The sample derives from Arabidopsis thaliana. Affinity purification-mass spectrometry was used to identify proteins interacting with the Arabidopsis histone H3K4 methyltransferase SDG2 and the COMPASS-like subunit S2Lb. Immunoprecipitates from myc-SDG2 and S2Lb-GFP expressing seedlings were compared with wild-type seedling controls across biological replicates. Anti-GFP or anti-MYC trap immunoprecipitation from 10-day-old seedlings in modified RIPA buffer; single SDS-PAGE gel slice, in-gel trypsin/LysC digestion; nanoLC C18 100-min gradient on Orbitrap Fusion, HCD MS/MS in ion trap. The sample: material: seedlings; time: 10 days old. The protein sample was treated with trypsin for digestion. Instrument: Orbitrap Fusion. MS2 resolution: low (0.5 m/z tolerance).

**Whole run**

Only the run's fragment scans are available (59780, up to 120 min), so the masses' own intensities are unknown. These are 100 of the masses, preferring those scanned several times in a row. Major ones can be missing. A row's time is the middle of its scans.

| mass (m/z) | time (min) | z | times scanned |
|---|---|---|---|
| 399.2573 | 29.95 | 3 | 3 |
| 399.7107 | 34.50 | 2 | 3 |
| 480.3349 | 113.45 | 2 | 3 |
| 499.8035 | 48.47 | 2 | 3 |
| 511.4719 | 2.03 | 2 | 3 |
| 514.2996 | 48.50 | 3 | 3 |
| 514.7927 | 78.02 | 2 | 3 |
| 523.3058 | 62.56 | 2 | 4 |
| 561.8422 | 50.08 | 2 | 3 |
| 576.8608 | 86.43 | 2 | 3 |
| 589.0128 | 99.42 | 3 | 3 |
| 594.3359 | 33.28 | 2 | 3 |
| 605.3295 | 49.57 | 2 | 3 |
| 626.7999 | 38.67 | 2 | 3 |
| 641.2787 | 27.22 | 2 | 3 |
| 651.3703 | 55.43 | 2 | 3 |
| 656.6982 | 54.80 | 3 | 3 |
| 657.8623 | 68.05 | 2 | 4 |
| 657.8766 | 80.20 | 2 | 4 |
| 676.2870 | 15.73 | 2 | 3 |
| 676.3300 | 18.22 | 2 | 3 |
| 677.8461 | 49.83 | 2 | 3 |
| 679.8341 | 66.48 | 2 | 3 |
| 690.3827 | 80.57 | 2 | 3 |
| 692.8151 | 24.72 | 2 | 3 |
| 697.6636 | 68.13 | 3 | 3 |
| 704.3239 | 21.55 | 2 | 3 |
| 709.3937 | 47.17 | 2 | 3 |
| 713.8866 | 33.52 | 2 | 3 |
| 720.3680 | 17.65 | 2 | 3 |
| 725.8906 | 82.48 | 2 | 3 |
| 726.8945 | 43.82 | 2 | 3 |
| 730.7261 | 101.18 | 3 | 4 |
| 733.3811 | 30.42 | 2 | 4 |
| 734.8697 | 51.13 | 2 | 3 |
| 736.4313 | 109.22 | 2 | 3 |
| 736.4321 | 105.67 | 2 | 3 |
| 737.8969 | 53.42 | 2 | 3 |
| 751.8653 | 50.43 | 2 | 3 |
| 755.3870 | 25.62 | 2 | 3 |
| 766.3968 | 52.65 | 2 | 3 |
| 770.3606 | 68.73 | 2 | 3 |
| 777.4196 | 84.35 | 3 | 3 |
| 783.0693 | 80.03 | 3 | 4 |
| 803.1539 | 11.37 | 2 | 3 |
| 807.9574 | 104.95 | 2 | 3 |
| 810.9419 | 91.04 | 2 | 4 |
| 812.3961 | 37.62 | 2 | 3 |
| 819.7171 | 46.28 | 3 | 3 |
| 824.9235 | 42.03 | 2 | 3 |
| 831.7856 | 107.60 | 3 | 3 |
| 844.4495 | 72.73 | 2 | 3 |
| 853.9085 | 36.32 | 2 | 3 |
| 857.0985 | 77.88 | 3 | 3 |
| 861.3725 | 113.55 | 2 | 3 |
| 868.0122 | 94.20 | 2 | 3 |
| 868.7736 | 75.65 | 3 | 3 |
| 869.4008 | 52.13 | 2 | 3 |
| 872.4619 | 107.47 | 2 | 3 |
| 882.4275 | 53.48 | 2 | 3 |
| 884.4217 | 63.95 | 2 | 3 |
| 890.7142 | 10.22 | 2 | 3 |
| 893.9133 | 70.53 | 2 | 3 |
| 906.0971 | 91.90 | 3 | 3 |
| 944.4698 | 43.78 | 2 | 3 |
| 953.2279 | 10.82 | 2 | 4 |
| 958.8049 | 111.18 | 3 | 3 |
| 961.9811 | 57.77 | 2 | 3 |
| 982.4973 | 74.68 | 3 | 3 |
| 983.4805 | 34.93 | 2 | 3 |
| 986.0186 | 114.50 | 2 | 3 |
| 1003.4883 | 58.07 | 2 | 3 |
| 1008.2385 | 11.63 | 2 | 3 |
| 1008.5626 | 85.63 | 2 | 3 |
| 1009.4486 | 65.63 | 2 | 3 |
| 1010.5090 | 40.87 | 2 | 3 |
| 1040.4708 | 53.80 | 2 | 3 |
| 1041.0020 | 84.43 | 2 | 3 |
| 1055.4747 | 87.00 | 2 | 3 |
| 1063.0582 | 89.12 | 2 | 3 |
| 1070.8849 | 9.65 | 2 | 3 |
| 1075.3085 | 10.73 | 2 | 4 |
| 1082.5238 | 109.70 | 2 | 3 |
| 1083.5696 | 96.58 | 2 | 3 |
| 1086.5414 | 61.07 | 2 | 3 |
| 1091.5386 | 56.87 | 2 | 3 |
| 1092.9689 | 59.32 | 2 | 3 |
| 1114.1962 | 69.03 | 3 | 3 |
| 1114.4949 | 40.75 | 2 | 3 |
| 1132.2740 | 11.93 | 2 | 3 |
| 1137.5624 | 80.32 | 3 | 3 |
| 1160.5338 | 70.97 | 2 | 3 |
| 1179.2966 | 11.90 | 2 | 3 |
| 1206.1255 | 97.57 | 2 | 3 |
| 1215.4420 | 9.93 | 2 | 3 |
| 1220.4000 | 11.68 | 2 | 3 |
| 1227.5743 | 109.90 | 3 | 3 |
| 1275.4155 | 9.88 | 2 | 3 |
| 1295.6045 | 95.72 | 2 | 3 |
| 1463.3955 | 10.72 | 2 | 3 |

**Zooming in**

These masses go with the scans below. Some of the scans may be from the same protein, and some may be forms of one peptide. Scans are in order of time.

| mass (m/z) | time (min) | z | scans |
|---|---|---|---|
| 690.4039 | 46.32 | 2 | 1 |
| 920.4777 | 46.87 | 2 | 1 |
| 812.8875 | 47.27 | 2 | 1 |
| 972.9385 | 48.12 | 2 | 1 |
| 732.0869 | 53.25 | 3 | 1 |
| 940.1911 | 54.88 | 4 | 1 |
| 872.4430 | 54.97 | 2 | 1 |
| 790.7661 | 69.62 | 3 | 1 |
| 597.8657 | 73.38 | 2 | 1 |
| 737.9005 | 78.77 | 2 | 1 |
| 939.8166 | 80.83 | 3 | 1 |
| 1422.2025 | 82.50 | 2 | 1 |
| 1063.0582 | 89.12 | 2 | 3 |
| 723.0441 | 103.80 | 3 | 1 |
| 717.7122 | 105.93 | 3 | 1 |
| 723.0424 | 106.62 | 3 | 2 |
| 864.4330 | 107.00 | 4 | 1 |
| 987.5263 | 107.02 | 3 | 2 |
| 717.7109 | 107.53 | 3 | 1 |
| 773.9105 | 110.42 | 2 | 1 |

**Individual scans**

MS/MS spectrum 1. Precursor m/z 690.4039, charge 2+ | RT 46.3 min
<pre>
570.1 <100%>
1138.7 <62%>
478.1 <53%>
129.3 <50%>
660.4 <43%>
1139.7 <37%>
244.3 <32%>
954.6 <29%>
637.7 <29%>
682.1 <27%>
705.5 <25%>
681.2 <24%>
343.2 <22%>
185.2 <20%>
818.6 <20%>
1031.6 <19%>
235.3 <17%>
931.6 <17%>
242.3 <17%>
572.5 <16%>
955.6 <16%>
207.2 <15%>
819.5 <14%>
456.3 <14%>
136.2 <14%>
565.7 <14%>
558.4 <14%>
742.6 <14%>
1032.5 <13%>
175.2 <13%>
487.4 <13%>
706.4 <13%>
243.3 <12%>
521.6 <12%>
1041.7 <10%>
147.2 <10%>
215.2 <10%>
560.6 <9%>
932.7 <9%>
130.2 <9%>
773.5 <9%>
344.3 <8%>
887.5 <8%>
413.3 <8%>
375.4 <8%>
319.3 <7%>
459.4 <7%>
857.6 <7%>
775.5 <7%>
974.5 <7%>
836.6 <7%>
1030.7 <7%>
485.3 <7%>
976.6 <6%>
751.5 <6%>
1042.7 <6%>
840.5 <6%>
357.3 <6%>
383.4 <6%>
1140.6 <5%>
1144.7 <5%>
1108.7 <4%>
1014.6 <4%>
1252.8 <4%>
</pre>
Suggested sequence: KLPSPDGILINGR [99%]
Protein: SKS6 (AXX17_At1g38570, A0A178W7S3)
Fragment annotation: 175.2 (y1); 215.2 (y2-NH3); 242.3 (b2); 343.2 (y6²⁺); 459.4 (y4); 478.1 (y9²⁺); 521.6 (y10²⁺); 570.1 (y11²⁺); 572.5 (y5); 742.6 (y7); 840.5 (y8-NH3); 857.6 (y8); 954.6 (y9); 955.6 (y9 iso1); 1041.7 (y10); 1042.7 (y10 iso1); 1138.7 (y11); 1139.7 (y11 iso1)

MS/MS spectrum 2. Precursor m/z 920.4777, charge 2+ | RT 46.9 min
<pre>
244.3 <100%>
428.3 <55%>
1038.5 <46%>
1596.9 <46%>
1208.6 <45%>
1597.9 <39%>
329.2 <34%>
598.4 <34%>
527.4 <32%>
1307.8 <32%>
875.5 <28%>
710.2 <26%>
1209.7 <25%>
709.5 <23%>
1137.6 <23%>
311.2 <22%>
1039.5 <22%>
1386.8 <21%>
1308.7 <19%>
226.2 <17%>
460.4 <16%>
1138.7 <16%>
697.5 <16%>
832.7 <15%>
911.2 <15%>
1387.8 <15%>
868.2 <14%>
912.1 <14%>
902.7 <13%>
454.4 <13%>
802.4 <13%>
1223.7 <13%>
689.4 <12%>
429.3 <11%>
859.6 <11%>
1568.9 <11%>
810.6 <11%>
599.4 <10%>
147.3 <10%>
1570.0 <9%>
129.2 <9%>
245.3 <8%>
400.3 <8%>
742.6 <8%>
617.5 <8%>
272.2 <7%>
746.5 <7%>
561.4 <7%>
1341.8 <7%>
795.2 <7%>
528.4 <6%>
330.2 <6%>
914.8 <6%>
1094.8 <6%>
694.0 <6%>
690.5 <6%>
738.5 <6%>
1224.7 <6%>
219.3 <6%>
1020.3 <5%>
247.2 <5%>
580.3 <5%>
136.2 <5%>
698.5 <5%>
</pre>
Suggested sequence: VFTSSTSLRDEYPIPK [99%]
Protein: SKS6 (AXX17_At1g38570, A0A178W7S3)
Fragment annotation: 129.2 (y1-H2O); 136.2 (imm. Y); 147.3 (y1); 219.3 (a2); 226.2 (y2-H2O); 244.3 (y2); 247.2 (b2); 454.4 (y4); 617.5 (y5); 694.0 (b12²⁺); 710.2 (b7); 742.6 (b13²⁺); 746.5 (y6); 1094.8 (b10); 1223.7 (b11); 1224.7 (b11 iso1); 1386.8 (b12); 1387.8 (b12 iso1); 1568.9 (a14); 1596.9 (b14); 1597.9 (b14 iso1)

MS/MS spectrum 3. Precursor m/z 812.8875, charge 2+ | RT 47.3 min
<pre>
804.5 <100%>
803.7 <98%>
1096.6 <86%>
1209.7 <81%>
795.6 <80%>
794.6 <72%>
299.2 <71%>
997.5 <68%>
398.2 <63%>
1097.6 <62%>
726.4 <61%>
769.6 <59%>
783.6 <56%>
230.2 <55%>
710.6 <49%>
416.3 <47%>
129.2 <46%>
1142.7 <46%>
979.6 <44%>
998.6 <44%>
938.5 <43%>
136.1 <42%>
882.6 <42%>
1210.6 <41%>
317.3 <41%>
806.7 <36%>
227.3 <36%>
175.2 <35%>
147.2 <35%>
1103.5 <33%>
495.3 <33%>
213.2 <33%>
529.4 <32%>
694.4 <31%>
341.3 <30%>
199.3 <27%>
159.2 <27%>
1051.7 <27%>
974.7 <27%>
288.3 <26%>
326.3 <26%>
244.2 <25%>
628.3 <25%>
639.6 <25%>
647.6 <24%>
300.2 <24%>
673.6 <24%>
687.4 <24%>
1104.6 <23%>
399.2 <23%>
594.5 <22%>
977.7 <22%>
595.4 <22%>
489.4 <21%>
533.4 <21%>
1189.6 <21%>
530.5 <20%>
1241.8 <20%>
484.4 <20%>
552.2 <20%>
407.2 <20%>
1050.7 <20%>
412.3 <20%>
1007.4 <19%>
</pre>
Suggested sequence: NDSVIVDVC[Carbamidomethyl]QGQYK [99%]
Protein: Ubiquitin carboxyl-terminal hydrolase 9 (UBP9, Q93Y01) (or a close relative)
Fragment annotation: 129.2 (y1-H2O); 136.1 (imm. Y); 147.2 (y1); 230.2 (b2); 299.2 (b3-H2O); 317.3 (b3); 398.2 (b4-H2O); 416.3 (b4); 495.3 (y4); 529.4 (b5); 783.6 (y6); 803.7 (prec-H2O²⁺); 882.6 (y7); 997.5 (y8); 998.6 (y8 iso1); 1096.6 (y9); 1097.6 (y9 iso1); 1209.7 (y10); 1210.6 (y10 iso1)

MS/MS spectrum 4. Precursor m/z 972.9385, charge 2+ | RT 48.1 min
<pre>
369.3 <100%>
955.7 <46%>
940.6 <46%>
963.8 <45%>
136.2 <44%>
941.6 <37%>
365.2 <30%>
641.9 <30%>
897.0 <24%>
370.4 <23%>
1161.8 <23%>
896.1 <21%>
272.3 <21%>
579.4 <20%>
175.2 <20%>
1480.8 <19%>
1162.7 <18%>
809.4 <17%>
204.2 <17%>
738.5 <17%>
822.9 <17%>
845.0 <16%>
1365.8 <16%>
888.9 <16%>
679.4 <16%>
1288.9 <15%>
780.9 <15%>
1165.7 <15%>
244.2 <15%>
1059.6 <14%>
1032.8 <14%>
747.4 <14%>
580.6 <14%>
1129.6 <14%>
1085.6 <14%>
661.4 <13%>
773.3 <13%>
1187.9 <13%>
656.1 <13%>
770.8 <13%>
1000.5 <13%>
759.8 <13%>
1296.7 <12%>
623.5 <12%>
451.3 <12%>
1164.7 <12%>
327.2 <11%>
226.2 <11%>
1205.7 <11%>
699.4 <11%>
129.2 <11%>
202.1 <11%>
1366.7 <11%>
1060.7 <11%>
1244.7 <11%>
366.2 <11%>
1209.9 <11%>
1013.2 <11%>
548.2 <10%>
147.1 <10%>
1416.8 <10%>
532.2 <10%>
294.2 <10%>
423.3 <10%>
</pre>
Suggested sequence: NSYVDGM[Oxidation]YGTTC[Carbamidomethyl]PIPPR as its M+1 isotope [99%]
Protein: SKS6 (AXX17_At1g38570, A0A178W7S3)
Fragment annotation: 136.2 (imm. Y); 175.2 (y1); 202.1 (b2); 272.3 (y2); 365.2 (b3); 369.3 (y3); 370.4 (y3 iso1); 579.4 (y5 or b5); 941.6 (y8); 963.8 (prec-H2O²⁺); 1161.8 (y10); 1162.7 (y10 iso1); 1205.7 (b11); 1365.8 (y12); 1366.7 (y12 iso1); 1480.8 (y13)

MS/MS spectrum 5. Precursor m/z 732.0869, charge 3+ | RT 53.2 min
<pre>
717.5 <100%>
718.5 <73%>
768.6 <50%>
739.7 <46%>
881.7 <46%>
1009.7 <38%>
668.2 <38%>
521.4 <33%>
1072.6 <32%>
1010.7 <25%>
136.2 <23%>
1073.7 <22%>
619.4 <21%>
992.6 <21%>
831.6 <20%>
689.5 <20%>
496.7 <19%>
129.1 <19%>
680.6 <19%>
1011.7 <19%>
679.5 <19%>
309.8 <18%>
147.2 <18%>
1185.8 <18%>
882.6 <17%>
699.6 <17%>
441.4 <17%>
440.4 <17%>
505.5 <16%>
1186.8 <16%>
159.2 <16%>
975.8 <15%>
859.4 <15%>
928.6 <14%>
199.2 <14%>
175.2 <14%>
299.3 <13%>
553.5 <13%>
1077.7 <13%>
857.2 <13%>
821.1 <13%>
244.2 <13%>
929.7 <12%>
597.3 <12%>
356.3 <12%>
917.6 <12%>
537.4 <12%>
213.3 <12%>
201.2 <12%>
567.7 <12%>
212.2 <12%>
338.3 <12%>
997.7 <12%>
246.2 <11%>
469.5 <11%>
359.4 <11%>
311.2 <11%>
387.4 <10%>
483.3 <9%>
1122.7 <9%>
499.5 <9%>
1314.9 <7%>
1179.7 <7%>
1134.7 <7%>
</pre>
Suggested sequence: [Delta:H(2)C(2)]-AGRPIPVPNSGIQISQLGHVK [65%]
Protein: Chloroplast stem-loop binding protein of 41 kDa b, chloroplastic (CSP41B, Q9SA52), if the peptide is right
Fragment annotation: 129.1 (y1-H2O); 147.2 (y1); 246.2 (y2); 309.8 (b6²⁺); 311.2 (b3); 359.4 (b7²⁺); 440.4 (y4); 441.4 (y8²⁺); 499.5 (b10-H2O²⁺); 505.5 (y9²⁺); 521.4 (b5); 553.5 (y5 or y10-NH3²⁺); 689.5 (a7); 717.5 (b7); 739.7 (y14²⁺); 768.6 (y7); 881.7 (y8); 882.6 (y8 iso1); 928.6 (b9); 992.6 (y9-NH3); 1009.7 (y9); 1010.7 (y9 iso1); 1072.6 (b11); 1073.7 (b11 iso1); 1122.7 (y10); 1179.7 (y11); 1185.8 (b12); 1186.8 (b12 iso1)

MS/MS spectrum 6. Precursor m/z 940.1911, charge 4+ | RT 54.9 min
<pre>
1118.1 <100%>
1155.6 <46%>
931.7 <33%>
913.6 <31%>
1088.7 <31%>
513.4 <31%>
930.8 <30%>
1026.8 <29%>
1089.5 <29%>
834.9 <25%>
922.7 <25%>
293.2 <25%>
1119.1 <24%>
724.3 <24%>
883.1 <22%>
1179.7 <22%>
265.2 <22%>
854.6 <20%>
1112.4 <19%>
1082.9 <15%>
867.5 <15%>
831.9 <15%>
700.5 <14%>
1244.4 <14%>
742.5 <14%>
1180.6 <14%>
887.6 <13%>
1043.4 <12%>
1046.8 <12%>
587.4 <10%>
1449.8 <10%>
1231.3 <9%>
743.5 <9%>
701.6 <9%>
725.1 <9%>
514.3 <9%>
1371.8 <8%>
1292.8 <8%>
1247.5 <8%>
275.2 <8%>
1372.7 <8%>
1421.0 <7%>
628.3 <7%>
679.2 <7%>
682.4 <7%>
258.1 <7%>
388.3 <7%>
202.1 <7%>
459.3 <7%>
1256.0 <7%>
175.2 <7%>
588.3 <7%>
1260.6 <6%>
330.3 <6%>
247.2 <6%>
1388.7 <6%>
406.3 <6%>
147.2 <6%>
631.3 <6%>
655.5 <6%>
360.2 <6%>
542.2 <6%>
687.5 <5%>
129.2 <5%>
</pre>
Suggested sequence: EYISGESSEASRPGPIDNHDIIESESDVNDPQLR as its M+2 isotope [85%]
Protein: Ubiquitin carboxyl-terminal hydrolase 9 (UBP9, Q93Y01)
Fragment annotation: 175.2 (y1); 265.2 (a2); 275.2 (b2-H2O); 293.2 (b2); 388.3 (b3-H2O); 406.3 (b3); 513.4 (y4); 514.3 (y4 iso1); 628.3 (y5); 742.5 (y6); 1026.8 (y28³⁺); 1043.4 (y9); 1088.7 (y30³⁺); 1155.6 (y32³⁺ or y10-NH3); 1292.8 (b24²⁺); 1371.8 (y12-NH3); 1372.7 (y12-NH3 iso1); 1388.7 (y12)

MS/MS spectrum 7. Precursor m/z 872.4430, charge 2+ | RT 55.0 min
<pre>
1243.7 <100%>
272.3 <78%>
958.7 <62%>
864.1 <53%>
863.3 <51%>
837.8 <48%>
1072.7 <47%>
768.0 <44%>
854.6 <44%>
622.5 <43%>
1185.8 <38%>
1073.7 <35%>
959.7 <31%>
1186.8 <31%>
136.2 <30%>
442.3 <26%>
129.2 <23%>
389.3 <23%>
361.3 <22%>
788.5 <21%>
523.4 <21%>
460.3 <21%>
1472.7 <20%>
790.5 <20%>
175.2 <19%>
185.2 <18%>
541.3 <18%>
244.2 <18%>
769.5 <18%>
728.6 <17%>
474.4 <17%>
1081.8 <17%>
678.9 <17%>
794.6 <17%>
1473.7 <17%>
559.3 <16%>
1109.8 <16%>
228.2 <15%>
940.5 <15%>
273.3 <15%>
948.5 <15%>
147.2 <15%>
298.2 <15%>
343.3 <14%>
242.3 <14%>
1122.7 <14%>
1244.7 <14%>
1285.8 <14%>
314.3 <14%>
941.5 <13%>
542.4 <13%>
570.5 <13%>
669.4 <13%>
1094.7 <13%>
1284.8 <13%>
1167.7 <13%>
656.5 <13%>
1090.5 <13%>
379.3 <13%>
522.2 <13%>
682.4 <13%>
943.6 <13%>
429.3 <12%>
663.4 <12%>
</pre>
Suggested sequence: SEDGAVLNPTDQVLASK [90%]
Protein: Prolamin-like domain-containing protein (AN1_LOCUS24443, A0A654G7U9)
Fragment annotation: 129.2 (y1-H2O); 147.2 (y1); 314.3 (b3-H2O); 361.3 (a4); 389.3 (b4); 442.3 (b5-H2O); 460.3 (b5); 541.3 (b6-H2O); 559.3 (b6); 769.5 (b8-NH3); 863.3 (prec-H2O²⁺); 958.7 (y9); 959.7 (y9 iso1); 1072.7 (y10); 1073.7 (y10 iso1); 1167.7 (y11-H2O); 1185.8 (y11); 1186.8 (y11 iso1); 1284.8 (y12)

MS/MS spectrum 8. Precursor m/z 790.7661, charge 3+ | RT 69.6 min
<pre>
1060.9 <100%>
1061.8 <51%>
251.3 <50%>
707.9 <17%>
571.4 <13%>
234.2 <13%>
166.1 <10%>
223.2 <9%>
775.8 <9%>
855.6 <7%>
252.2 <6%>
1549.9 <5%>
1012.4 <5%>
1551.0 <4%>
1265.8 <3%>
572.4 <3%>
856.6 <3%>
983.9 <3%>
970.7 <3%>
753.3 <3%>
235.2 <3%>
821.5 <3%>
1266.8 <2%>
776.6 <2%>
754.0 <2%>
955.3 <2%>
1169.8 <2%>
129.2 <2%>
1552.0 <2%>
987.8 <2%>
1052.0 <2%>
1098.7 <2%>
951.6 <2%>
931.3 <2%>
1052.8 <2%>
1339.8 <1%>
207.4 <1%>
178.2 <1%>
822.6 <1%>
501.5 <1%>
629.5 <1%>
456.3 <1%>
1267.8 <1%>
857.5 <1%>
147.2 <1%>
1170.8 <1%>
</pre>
Suggested sequence: LHPGGPFDPLGLAKDPEQGALLK [99%]
Protein: Chlorophyll a-b binding protein CP26, chloroplastic (LHCB5, Q9XF89)
Fragment annotation: 129.2 (y1-H2O); 147.2 (y1); 234.2 (b2-NH3); 251.3 (b2); 629.5 (y6); 753.3 (y22³⁺); 775.8 (y15²⁺); 821.5 (b8); 822.6 (b8 iso1); 855.6 (y8); 856.6 (y8 iso1); 970.7 (y9); 983.9 (y19²⁺); 1012.4 (y20²⁺); 1060.9 (y21²⁺); 1098.7 (y10); 1169.8 (y11); 1170.8 (y11 iso1); 1265.8 (y12-NH3); 1266.8 (y12-NH3 iso1); 1339.8 (y13); 1549.9 (y15); 1551.0 (y15 iso1)

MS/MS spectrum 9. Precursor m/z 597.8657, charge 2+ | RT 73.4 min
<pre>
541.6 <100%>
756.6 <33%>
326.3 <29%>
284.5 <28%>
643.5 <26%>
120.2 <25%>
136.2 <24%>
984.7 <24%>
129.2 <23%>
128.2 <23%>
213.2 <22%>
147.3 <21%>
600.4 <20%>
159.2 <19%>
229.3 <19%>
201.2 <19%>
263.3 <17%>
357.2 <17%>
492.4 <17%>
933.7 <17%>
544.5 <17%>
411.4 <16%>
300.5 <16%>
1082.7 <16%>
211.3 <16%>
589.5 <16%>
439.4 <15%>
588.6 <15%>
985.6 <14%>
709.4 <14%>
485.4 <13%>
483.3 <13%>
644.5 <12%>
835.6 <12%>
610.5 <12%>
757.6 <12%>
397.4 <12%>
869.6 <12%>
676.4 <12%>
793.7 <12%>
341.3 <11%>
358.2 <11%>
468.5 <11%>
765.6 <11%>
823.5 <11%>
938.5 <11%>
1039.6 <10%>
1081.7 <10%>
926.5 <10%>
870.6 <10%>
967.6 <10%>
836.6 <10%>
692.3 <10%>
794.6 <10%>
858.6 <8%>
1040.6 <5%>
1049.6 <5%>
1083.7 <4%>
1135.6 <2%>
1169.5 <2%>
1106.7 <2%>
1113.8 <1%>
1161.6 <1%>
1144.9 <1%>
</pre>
Suggested sequence: LPDILVFHLK [99%]
Protein: Ubiquitin carboxyl-terminal hydrolase 9 (UBP9, Q93Y01) (or a close relative)
Fragment annotation: 120.2 (imm. F); 129.2 (y1-H2O); 147.3 (y1); 211.3 (b2); 326.3 (b3); 397.4 (y3); 411.4 (a4); 439.4 (b4); 468.5 (b8²⁺); 541.6 (y9²⁺); 544.5 (y4); 643.5 (y5); 644.5 (y5 iso1); 756.6 (y6); 757.6 (y6 iso1); 869.6 (y7); 967.6 (y8-NH3); 984.7 (y8); 985.6 (y8 iso1); 1081.7 (y9)

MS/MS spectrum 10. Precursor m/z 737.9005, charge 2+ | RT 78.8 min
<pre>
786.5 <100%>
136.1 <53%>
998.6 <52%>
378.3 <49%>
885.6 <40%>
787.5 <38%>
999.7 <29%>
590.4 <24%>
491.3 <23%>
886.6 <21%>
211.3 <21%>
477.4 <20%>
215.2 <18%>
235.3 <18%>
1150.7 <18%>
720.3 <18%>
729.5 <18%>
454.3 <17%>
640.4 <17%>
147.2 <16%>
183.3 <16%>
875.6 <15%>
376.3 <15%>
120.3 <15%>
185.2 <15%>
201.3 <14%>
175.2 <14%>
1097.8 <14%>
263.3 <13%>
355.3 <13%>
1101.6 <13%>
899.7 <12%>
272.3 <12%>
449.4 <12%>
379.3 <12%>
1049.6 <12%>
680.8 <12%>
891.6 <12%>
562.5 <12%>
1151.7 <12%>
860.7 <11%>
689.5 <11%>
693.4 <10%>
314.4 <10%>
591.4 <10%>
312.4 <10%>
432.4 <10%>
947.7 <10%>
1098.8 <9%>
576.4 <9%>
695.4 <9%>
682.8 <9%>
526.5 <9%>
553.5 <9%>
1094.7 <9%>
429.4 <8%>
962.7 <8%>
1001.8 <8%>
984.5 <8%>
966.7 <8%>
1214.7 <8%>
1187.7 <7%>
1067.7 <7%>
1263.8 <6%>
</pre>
Suggested sequence: VDYVLVPQEVWK [99%]
Protein: Ubiquitin carboxyl-terminal hydrolase 9 (UBP9, Q93Y01)
Fragment annotation: 136.1 (imm. Y); 147.2 (y1); 215.2 (b2); 378.3 (b3); 379.3 (b3 iso1); 432.4 (y3); 449.4 (a4); 477.4 (b4); 590.4 (b5); 591.4 (b5 iso1); 689.5 (y5 or b6); 786.5 (y6); 787.5 (y6 iso1); 885.6 (y7); 886.6 (y7 iso1); 998.6 (y8); 999.7 (y8 iso1); 1097.8 (y9); 1098.8 (y9 iso1)

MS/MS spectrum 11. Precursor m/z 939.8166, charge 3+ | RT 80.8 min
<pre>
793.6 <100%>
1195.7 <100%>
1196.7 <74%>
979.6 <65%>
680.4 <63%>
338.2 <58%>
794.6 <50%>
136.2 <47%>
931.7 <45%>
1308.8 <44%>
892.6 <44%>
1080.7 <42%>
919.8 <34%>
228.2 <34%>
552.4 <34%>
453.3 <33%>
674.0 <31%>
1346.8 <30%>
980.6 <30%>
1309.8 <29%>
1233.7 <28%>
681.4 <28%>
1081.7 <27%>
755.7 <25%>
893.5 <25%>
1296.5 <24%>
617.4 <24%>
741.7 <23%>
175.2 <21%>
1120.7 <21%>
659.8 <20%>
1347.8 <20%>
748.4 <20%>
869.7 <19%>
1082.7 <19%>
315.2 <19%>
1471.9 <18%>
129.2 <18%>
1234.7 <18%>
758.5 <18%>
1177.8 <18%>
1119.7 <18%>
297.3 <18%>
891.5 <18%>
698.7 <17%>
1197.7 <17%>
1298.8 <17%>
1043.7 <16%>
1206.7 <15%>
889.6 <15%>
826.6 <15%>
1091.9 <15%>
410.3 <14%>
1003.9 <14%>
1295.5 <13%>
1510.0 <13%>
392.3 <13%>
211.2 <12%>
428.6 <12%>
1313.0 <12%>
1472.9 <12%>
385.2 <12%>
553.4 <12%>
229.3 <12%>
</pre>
Suggested sequence: INSISDKPTYGGLYLDTSVLQVDYR [99%]
Protein: SKS6 (AXX17_At1g38570, A0A178W7S3)
Fragment annotation: 136.2 (imm. Y); 175.2 (y1); 211.2 (b2-NH3); 228.2 (b2); 297.3 (b3-H2O); 315.2 (b3); 338.2 (y2); 410.3 (b4-H2O); 428.6 (b8²⁺); 453.3 (y3); 552.4 (y4); 553.4 (y4 iso1); 617.4 (b12²⁺); 674.0 (b13²⁺); 680.4 (y5); 681.4 (y5 iso1); 755.7 (b14²⁺); 758.5 (b7); 793.6 (y6); 794.6 (y6 iso1); 869.7 (b16²⁺); 892.6 (y7); 893.5 (y7 iso1); 919.8 (b17²⁺); 931.7 (y16²⁺); 979.6 (y8); 980.6 (y8 iso1); 1080.7 (y9); 1081.7 (y9 iso1); 1119.7 (b10); 1177.8 (y10-H2O); 1195.7 (y10); 1196.7 (y10 iso1); 1233.7 (b12); 1234.7 (b12 iso1); 1308.8 (y11); 1309.8 (y11 iso1); 1346.8 (b13); 1347.8 (b13 iso1); 1471.9 (y12); 1472.9 (y12 iso1); 1510.0 (b14)

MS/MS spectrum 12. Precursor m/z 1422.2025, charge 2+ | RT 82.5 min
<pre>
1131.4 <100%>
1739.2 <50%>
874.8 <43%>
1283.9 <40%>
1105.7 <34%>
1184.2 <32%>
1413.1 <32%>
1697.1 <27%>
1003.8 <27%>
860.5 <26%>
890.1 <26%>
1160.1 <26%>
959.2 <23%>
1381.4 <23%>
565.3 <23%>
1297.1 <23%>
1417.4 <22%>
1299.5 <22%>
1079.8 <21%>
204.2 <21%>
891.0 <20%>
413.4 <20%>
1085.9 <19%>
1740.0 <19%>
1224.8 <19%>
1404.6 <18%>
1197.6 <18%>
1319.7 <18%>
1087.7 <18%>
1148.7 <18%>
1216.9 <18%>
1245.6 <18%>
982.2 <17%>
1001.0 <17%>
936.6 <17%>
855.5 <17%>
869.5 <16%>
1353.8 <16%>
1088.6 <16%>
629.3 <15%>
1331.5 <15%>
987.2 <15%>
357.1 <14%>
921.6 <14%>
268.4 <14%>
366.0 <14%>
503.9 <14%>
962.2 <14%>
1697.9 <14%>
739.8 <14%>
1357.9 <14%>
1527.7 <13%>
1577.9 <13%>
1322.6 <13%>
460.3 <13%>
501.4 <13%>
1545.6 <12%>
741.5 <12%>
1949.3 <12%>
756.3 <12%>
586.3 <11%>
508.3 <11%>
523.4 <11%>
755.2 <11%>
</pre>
Suggested sequence: YSGSSTPASGPIPGGPTIQVDWSLNQAR [90%]
Protein: SKS6 (AXX17_At1g38570, A0A178W7S3)
Fragment annotation: 565.3 (b6-H2O); 874.8 (y7); 1003.8 (y19²⁺); 1087.7 (b12-H2O); 1105.7 (b12); 1131.4 (y22²⁺); 1216.9 (y10); 1413.1 (prec-H2O²⁺); 1739.2 (y16); 1740.0 (y16 iso1); 1949.3 (y18)

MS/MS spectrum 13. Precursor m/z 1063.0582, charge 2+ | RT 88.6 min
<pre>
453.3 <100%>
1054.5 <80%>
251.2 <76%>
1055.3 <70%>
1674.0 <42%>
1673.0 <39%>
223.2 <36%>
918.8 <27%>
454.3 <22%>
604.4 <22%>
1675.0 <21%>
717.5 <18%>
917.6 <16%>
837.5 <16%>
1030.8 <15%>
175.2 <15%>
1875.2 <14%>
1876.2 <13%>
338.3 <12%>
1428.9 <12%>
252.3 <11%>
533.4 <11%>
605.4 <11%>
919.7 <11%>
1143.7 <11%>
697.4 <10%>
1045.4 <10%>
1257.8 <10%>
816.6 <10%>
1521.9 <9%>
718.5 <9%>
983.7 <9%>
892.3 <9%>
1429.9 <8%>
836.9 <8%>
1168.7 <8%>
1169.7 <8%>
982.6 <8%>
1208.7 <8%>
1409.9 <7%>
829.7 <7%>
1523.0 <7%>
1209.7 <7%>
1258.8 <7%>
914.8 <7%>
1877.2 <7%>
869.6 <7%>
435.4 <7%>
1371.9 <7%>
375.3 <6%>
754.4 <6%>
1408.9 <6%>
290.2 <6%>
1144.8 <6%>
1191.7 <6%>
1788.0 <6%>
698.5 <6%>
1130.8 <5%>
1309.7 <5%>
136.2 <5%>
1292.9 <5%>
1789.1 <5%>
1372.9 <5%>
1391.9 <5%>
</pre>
Suggested sequence: HLSDPFGNNLLTVIAGTAER [99%]
Protein: Chlorophyll a-b binding protein CP26, chloroplastic (LHCB5, Q9XF89)
Fragment annotation: 175.2 (y1); 223.2 (a2); 251.2 (b2); 338.3 (b3); 375.3 (y3); 435.4 (b4-H2O); 453.3 (b4); 454.3 (b4 iso1); 533.4 (y5); 604.4 (y6); 605.4 (y6 iso1); 697.4 (b6); 698.5 (b6 iso1); 717.5 (y7); 718.5 (y7 iso1); 754.4 (b7); 816.6 (y8); 836.9 (y16²⁺); 917.6 (y9); 982.6 (b9); 1030.8 (y10); 1054.5 (prec-H2O²⁺); 1143.7 (y11); 1144.8 (y11 iso1); 1191.7 (b11-NH3); 1208.7 (b11); 1209.7 (b11 iso1); 1257.8 (y12); 1258.8 (y12 iso1); 1309.7 (b12); 1371.9 (y13); 1372.9 (y13 iso1); 1391.9 (b13-NH3); 1408.9 (b13); 1428.9 (y14); 1429.9 (y14 iso1); 1521.9 (b14); 1523.0 (b14 iso1); 1673.0 (y16); 1674.0 (y16 iso1); 1788.0 (y17); 1789.1 (y17 iso1); 1875.2 (y18); 1876.2 (y18 iso1)

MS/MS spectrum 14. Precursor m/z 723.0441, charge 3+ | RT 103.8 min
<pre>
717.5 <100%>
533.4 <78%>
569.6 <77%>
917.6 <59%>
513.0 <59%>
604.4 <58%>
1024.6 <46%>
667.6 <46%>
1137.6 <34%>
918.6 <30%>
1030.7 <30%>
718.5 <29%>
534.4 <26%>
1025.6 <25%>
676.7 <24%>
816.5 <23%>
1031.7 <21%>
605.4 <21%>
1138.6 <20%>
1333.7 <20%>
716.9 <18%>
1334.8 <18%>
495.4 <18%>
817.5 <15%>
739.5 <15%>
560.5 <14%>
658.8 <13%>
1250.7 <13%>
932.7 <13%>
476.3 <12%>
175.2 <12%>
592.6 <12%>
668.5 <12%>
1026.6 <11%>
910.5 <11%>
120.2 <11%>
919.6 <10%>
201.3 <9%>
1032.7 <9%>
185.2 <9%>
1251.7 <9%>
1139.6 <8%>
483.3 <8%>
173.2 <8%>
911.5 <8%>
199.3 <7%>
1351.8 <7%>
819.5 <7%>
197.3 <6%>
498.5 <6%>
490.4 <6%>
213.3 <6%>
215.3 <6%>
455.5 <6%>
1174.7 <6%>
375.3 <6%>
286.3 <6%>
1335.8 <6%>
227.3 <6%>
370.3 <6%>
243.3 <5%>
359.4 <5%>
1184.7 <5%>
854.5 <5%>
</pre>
Suggested sequence: [Acetyl]-HLSDPFGNNLLTVIAGTAER [25%]
Protein: Chlorophyll a-b binding protein CP26, chloroplastic (LHCB5, Q9XF89), if the peptide is right
Fragment annotation: 120.2 (imm. F); 175.2 (y1); 286.3 (y2-H2O); 359.4 (y7²⁺); 370.3 (b6²⁺); 375.3 (y3); 476.3 (y4); 495.4 (b4); 513.0 (b9²⁺); 533.4 (y5); 534.4 (y5 iso1); 560.5 (b10-H2O²⁺); 569.6 (b10²⁺); 604.4 (y6); 605.4 (y6 iso1); 667.6 (b12-H2O²⁺); 676.7 (b12²⁺); 717.5 (y7); 718.5 (y7 iso1); 739.5 (b6); 816.5 (y8); 817.5 (y8 iso1); 910.5 (b8); 911.5 (b8 iso1); 917.6 (y9); 918.6 (y9 iso1); 932.7 (b18²⁺); 1024.6 (b9); 1025.6 (b9 iso1); 1030.7 (y10); 1031.7 (y10 iso1); 1137.6 (b10); 1138.6 (b10 iso1); 1250.7 (b11); 1251.7 (b11 iso1); 1333.7 (b12-H2O); 1334.8 (b12-H2O iso1); 1351.8 (b12)

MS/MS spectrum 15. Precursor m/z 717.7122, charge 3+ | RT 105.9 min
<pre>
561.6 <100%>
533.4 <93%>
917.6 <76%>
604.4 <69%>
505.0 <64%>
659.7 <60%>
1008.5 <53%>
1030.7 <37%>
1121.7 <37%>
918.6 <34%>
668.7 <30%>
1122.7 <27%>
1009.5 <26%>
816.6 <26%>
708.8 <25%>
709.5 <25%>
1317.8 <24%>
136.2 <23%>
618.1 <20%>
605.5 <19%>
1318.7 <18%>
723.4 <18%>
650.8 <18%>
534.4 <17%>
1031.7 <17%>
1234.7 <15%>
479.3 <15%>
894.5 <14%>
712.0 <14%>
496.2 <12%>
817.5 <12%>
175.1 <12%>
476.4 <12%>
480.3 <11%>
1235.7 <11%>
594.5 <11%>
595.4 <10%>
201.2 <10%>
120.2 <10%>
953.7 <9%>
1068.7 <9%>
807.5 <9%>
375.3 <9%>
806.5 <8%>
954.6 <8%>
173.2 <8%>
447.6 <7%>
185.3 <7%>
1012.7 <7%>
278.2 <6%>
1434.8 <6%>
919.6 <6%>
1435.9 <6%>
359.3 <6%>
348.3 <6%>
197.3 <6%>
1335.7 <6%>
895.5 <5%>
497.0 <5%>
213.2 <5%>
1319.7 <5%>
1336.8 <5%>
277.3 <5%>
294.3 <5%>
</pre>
Suggested sequence: not identified

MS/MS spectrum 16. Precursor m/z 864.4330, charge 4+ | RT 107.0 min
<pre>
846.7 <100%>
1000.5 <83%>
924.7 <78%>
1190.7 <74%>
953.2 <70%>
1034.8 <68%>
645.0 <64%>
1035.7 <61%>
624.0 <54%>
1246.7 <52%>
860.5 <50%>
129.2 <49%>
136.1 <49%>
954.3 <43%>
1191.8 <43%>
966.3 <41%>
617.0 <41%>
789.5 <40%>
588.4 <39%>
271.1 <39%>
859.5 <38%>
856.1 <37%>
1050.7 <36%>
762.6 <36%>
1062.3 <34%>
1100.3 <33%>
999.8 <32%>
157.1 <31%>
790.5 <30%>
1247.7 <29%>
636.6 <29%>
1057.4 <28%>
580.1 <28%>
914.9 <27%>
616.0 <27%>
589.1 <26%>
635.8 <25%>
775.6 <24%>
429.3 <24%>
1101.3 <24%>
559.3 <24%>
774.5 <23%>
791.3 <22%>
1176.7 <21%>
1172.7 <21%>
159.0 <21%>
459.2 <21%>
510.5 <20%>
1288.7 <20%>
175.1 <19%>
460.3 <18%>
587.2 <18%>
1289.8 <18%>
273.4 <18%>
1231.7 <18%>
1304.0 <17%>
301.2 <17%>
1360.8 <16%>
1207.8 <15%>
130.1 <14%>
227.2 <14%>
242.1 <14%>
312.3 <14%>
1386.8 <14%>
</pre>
Suggested sequence: GVNWTSIRPVYIYGPLN[Deamidated]YNPVEEWFFHR [45%] / GVNWTSIRPVYIYGPLNYN[Deamidated]PVEEWFFHR [25%] / GVNWTSIRPVYIYGPLNYNPVEEWFFHR as its M+1 isotope [15%]
Protein: Chloroplast stem-loop binding protein of 41 kDa b, chloroplastic (CSP41B, Q9SA52)
Fragment annotation for the first candidate: 129.2 (a2); 136.1 (imm. Y); 157.1 (b2 or y1-H2O); 159.0 (imm. W); 175.1 (y1); 271.1 (b3); 312.3 (y2); 429.3 (a4); 459.2 (y3); 588.4 (y4-H2O); 617.0 (y14³⁺); 624.0 (y9²⁺); 762.6 (y11²⁺); 774.5 (y5-H2O); 775.6 (b13²⁺); 1000.5 (y24³⁺); 1034.8 (y16²⁺); 1050.7 (y7); 1062.3 (y25³⁺); 1100.3 (y26³⁺); 1246.7 (y9); 1247.7 (y9 iso1); 1360.8 (y10); 1386.8 (b12)

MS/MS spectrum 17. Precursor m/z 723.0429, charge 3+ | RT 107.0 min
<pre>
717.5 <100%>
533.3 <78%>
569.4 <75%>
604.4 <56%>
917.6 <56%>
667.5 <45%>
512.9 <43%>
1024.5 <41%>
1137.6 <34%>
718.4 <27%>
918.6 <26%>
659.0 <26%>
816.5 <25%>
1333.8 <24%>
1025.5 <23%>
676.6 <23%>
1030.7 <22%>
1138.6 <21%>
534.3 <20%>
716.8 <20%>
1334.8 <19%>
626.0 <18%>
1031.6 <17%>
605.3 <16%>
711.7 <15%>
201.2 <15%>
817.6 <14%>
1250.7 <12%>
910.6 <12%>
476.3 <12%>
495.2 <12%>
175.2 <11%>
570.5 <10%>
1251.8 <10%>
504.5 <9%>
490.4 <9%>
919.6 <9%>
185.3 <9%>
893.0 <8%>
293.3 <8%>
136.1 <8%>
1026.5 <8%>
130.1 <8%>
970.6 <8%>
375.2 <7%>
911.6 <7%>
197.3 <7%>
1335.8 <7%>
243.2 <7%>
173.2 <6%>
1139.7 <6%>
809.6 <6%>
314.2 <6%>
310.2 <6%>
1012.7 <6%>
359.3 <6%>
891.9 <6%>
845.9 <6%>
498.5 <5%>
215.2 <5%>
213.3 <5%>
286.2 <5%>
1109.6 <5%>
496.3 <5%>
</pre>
Suggested sequence: unassigned

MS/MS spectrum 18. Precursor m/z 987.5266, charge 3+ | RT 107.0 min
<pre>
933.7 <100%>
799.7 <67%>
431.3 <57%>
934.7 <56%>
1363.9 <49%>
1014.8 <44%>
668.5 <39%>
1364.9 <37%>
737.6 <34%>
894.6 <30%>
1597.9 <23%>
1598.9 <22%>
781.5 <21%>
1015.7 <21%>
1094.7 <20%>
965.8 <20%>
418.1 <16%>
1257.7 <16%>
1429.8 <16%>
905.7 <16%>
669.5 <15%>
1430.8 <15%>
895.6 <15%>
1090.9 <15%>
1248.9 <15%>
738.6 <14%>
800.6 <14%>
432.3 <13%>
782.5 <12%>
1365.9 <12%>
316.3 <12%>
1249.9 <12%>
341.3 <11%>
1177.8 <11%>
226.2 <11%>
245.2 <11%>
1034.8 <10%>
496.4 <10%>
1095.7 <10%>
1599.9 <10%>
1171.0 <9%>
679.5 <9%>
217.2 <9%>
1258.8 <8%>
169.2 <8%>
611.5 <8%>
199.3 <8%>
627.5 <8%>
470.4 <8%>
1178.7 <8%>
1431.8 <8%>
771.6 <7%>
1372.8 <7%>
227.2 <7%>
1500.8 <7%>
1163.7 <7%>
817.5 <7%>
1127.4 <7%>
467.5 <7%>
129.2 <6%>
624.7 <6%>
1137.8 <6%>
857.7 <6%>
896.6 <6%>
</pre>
Suggested sequence: ILSRPGIPVPFADPAGDYTVLIGDWYK [99%]
Protein: SKS6 (AXX17_At1g38570, A0A178W7S3)
Fragment annotation: 129.2 (y1-H2O); 199.3 (a2); 418.1 (b8²⁺); 467.5 (b9²⁺); 470.4 (b4); 496.4 (y3); 611.5 (y4); 668.5 (y5); 669.5 (y5 iso1); 737.6 (b7); 738.6 (b7 iso1); 781.5 (y6); 782.5 (y6 iso1); 799.7 (y14²⁺); 817.5 (b8-NH3); 894.6 (y7); 895.6 (y7 iso1); 905.7 (a9); 933.7 (b9); 934.7 (b9 iso1); 1014.8 (y18²⁺); 1090.9 (b21²⁺); 1094.7 (y9); 1095.7 (y9 iso1); 1177.8 (b11); 1178.7 (b11 iso1); 1248.9 (b12); 1249.9 (b12 iso1); 1257.7 (y10); 1258.8 (y10 iso1); 1363.9 (b13); 1364.9 (b13 iso1); 1372.8 (y11); 1429.8 (y12); 1430.8 (y12 iso1); 1500.8 (y13); 1597.9 (y14); 1598.9 (y14 iso1)

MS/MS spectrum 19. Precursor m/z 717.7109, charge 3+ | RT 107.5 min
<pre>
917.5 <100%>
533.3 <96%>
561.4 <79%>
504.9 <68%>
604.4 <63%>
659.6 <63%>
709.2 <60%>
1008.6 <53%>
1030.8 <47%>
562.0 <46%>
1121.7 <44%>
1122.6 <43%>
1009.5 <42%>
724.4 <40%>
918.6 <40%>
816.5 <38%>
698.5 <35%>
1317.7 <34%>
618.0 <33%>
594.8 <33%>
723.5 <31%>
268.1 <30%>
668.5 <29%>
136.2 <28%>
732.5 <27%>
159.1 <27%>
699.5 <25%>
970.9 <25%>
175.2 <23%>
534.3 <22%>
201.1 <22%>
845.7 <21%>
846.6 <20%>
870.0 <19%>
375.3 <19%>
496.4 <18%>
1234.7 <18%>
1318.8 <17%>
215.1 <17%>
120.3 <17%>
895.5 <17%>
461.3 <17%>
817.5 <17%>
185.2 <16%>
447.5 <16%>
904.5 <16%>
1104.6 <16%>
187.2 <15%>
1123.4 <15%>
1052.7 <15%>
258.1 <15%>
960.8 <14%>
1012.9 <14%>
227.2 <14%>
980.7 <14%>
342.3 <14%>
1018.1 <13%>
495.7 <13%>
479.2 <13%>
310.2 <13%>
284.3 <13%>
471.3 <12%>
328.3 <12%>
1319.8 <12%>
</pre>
Suggested sequence: [Delta:H(2)C(2)]-HLSDPFGNNLLTVIAGTAER [45%]
Protein: Chlorophyll a-b binding protein CP26, chloroplastic (LHCB5, Q9XF89), if the peptide is right
Fragment annotation: 120.3 (imm. F); 136.2 (a1); 175.2 (y1); 375.3 (y3); 461.3 (b4-H2O); 479.2 (b4); 504.9 (b9²⁺); 533.3 (y5); 534.3 (y5 iso1); 561.4 (b10²⁺); 604.4 (y6); 618.0 (b11²⁺); 659.6 (b12-H2O²⁺); 668.5 (b12²⁺); 709.2 (b13-H2O²⁺); 723.5 (b6); 816.5 (y8); 817.5 (y8 iso1); 917.5 (y9); 918.6 (y9 iso1); 1008.6 (b9); 1009.5 (b9 iso1); 1030.8 (y10); 1104.6 (b10-NH3); 1121.7 (b10); 1234.7 (b11); 1317.7 (b12-H2O); 1318.8 (b12-H2O iso1)

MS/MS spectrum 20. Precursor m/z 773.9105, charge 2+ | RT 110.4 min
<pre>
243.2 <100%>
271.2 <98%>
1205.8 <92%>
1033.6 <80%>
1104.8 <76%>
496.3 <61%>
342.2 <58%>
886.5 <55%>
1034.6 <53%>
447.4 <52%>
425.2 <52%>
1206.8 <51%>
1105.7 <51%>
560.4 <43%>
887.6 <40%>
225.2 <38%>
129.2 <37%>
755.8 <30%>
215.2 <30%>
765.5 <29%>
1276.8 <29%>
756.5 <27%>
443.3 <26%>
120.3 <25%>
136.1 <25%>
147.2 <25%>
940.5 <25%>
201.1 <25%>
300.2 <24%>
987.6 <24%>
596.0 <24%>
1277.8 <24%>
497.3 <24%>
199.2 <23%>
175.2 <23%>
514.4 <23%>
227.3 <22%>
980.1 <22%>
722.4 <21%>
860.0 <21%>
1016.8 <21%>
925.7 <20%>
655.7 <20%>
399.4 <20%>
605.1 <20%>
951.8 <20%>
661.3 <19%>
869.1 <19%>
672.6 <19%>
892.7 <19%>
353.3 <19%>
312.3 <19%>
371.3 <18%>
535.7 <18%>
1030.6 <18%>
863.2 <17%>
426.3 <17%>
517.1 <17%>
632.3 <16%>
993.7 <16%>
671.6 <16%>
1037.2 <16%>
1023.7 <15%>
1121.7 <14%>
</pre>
Suggested sequence: [Acetyl]-DLATAFLNVLGNEK [80%]
Protein: Chloroplast stem-loop binding protein of 41 kDa b, chloroplastic (CSP41B, Q9SA52), if the peptide is right
Fragment annotation: 120.3 (imm. F); 129.2 (y1-H2O); 147.2 (y1); 243.2 (a2); 271.2 (b2); 342.2 (b3); 425.2 (b4-H2O); 426.3 (b4-H2O iso1); 443.3 (b4); 447.4 (y4); 496.3 (b5-H2O); 497.3 (b5-H2O iso1); 514.4 (b5); 560.4 (y5); 661.3 (b6); 756.5 (b7-H2O or y7-NH3); 886.5 (y8); 887.6 (y8 iso1); 987.6 (b9); 1033.6 (y9); 1034.6 (y9 iso1); 1104.8 (y10); 1105.7 (y10 iso1); 1205.8 (y11); 1206.8 (y11 iso1); 1276.8 (y12); 1277.8 (y12 iso1)

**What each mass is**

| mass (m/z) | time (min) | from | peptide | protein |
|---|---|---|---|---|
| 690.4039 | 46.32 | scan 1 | KLPSPDGILINGR | SKS6 (A0A178W7S3) |
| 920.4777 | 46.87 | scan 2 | VFTSSTSLRDEYPIPK | SKS6 (A0A178W7S3) |
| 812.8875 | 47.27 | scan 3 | NDSVIVDVC[Carbamidomethyl]QGQYK | UBP9 (or a close relative) |
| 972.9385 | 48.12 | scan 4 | NSYVDGM[Oxidation]YGTTC[Carbamidomethyl]PIPPR as its M+1 isotope | SKS6 (A0A178W7S3) |
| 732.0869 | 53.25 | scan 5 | [Delta:H(2)C(2)]-AGRPIPVPNSGIQISQLGHVK (uncertain) | CSP41B, if the peptide is right |
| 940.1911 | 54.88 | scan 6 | EYISGESSEASRPGPIDNHDIIESESDVNDPQLR as its M+2 isotope | UBP9 |
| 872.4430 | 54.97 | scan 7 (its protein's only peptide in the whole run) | SEDGAVLNPTDQVLASK | Prolamin-like domain-containing protein (A0A654G7U9) (rests on one peptide) |
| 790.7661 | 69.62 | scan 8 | LHPGGPFDPLGLAKDPEQGALLK | LHCB5 |
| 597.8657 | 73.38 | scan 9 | LPDILVFHLK | UBP9 (or a close relative) |
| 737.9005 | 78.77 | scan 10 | VDYVLVPQEVWK | UBP9 |
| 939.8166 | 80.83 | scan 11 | INSISDKPTYGGLYLDTSVLQVDYR | SKS6 (A0A178W7S3) |
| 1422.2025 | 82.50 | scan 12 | YSGSSTPASGPIPGGPTIQVDWSLNQAR | SKS6 (A0A178W7S3) |
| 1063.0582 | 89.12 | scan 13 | HLSDPFGNNLLTVIAGTAER | LHCB5 |
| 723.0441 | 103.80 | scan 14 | [Acetyl]-HLSDPFGNNLLTVIAGTAER (only a guess) | LHCB5, if the peptide is right |
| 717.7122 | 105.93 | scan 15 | unknown | - |
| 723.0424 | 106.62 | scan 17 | unknown | - |
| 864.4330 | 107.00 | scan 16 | GVNWTSIRPVYIYGPLN[Deamidated]YNPVEEWFFHR (modification uncertain) | CSP41B |
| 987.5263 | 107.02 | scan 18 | ILSRPGIPVPFADPAGDYTVLIGDWYK | SKS6 (A0A178W7S3) |
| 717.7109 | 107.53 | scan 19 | [Delta:H(2)C(2)]-HLSDPFGNNLLTVIAGTAER (only a guess) | LHCB5, if the peptide is right |
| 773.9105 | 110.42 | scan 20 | [Acetyl]-DLATAFLNVLGNEK (uncertain) | CSP41B, if the peptide is right |

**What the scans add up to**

- Scans 1, 2, 4, 11, 12 and 18: 6 peptides of SKS6 (AXX17_At1g38570, A0A178W7S3). These scans cover residues 93-109, 145-171, 186-198, 294-321, 394-418 and 511-526 of its 542 residues.
- Scans 3, 6, 9 and 10: 4 peptides of Ubiquitin carboxyl-terminal hydrolase 9 (UBP9, Q93Y01). These scans cover residues 66-99, 106-117, 443-456 and 788-797 of its 910 residues. 2 of the peptides could also come from a close relative.
- Scans 8 and 13: 2 peptides of Chlorophyll a-b binding protein CP26, chloroplastic (LHCB5, Q9XF89). These scans cover residues 200-222 and 257-276 of its 280 residues. Scans 14 and 19 may belong here too.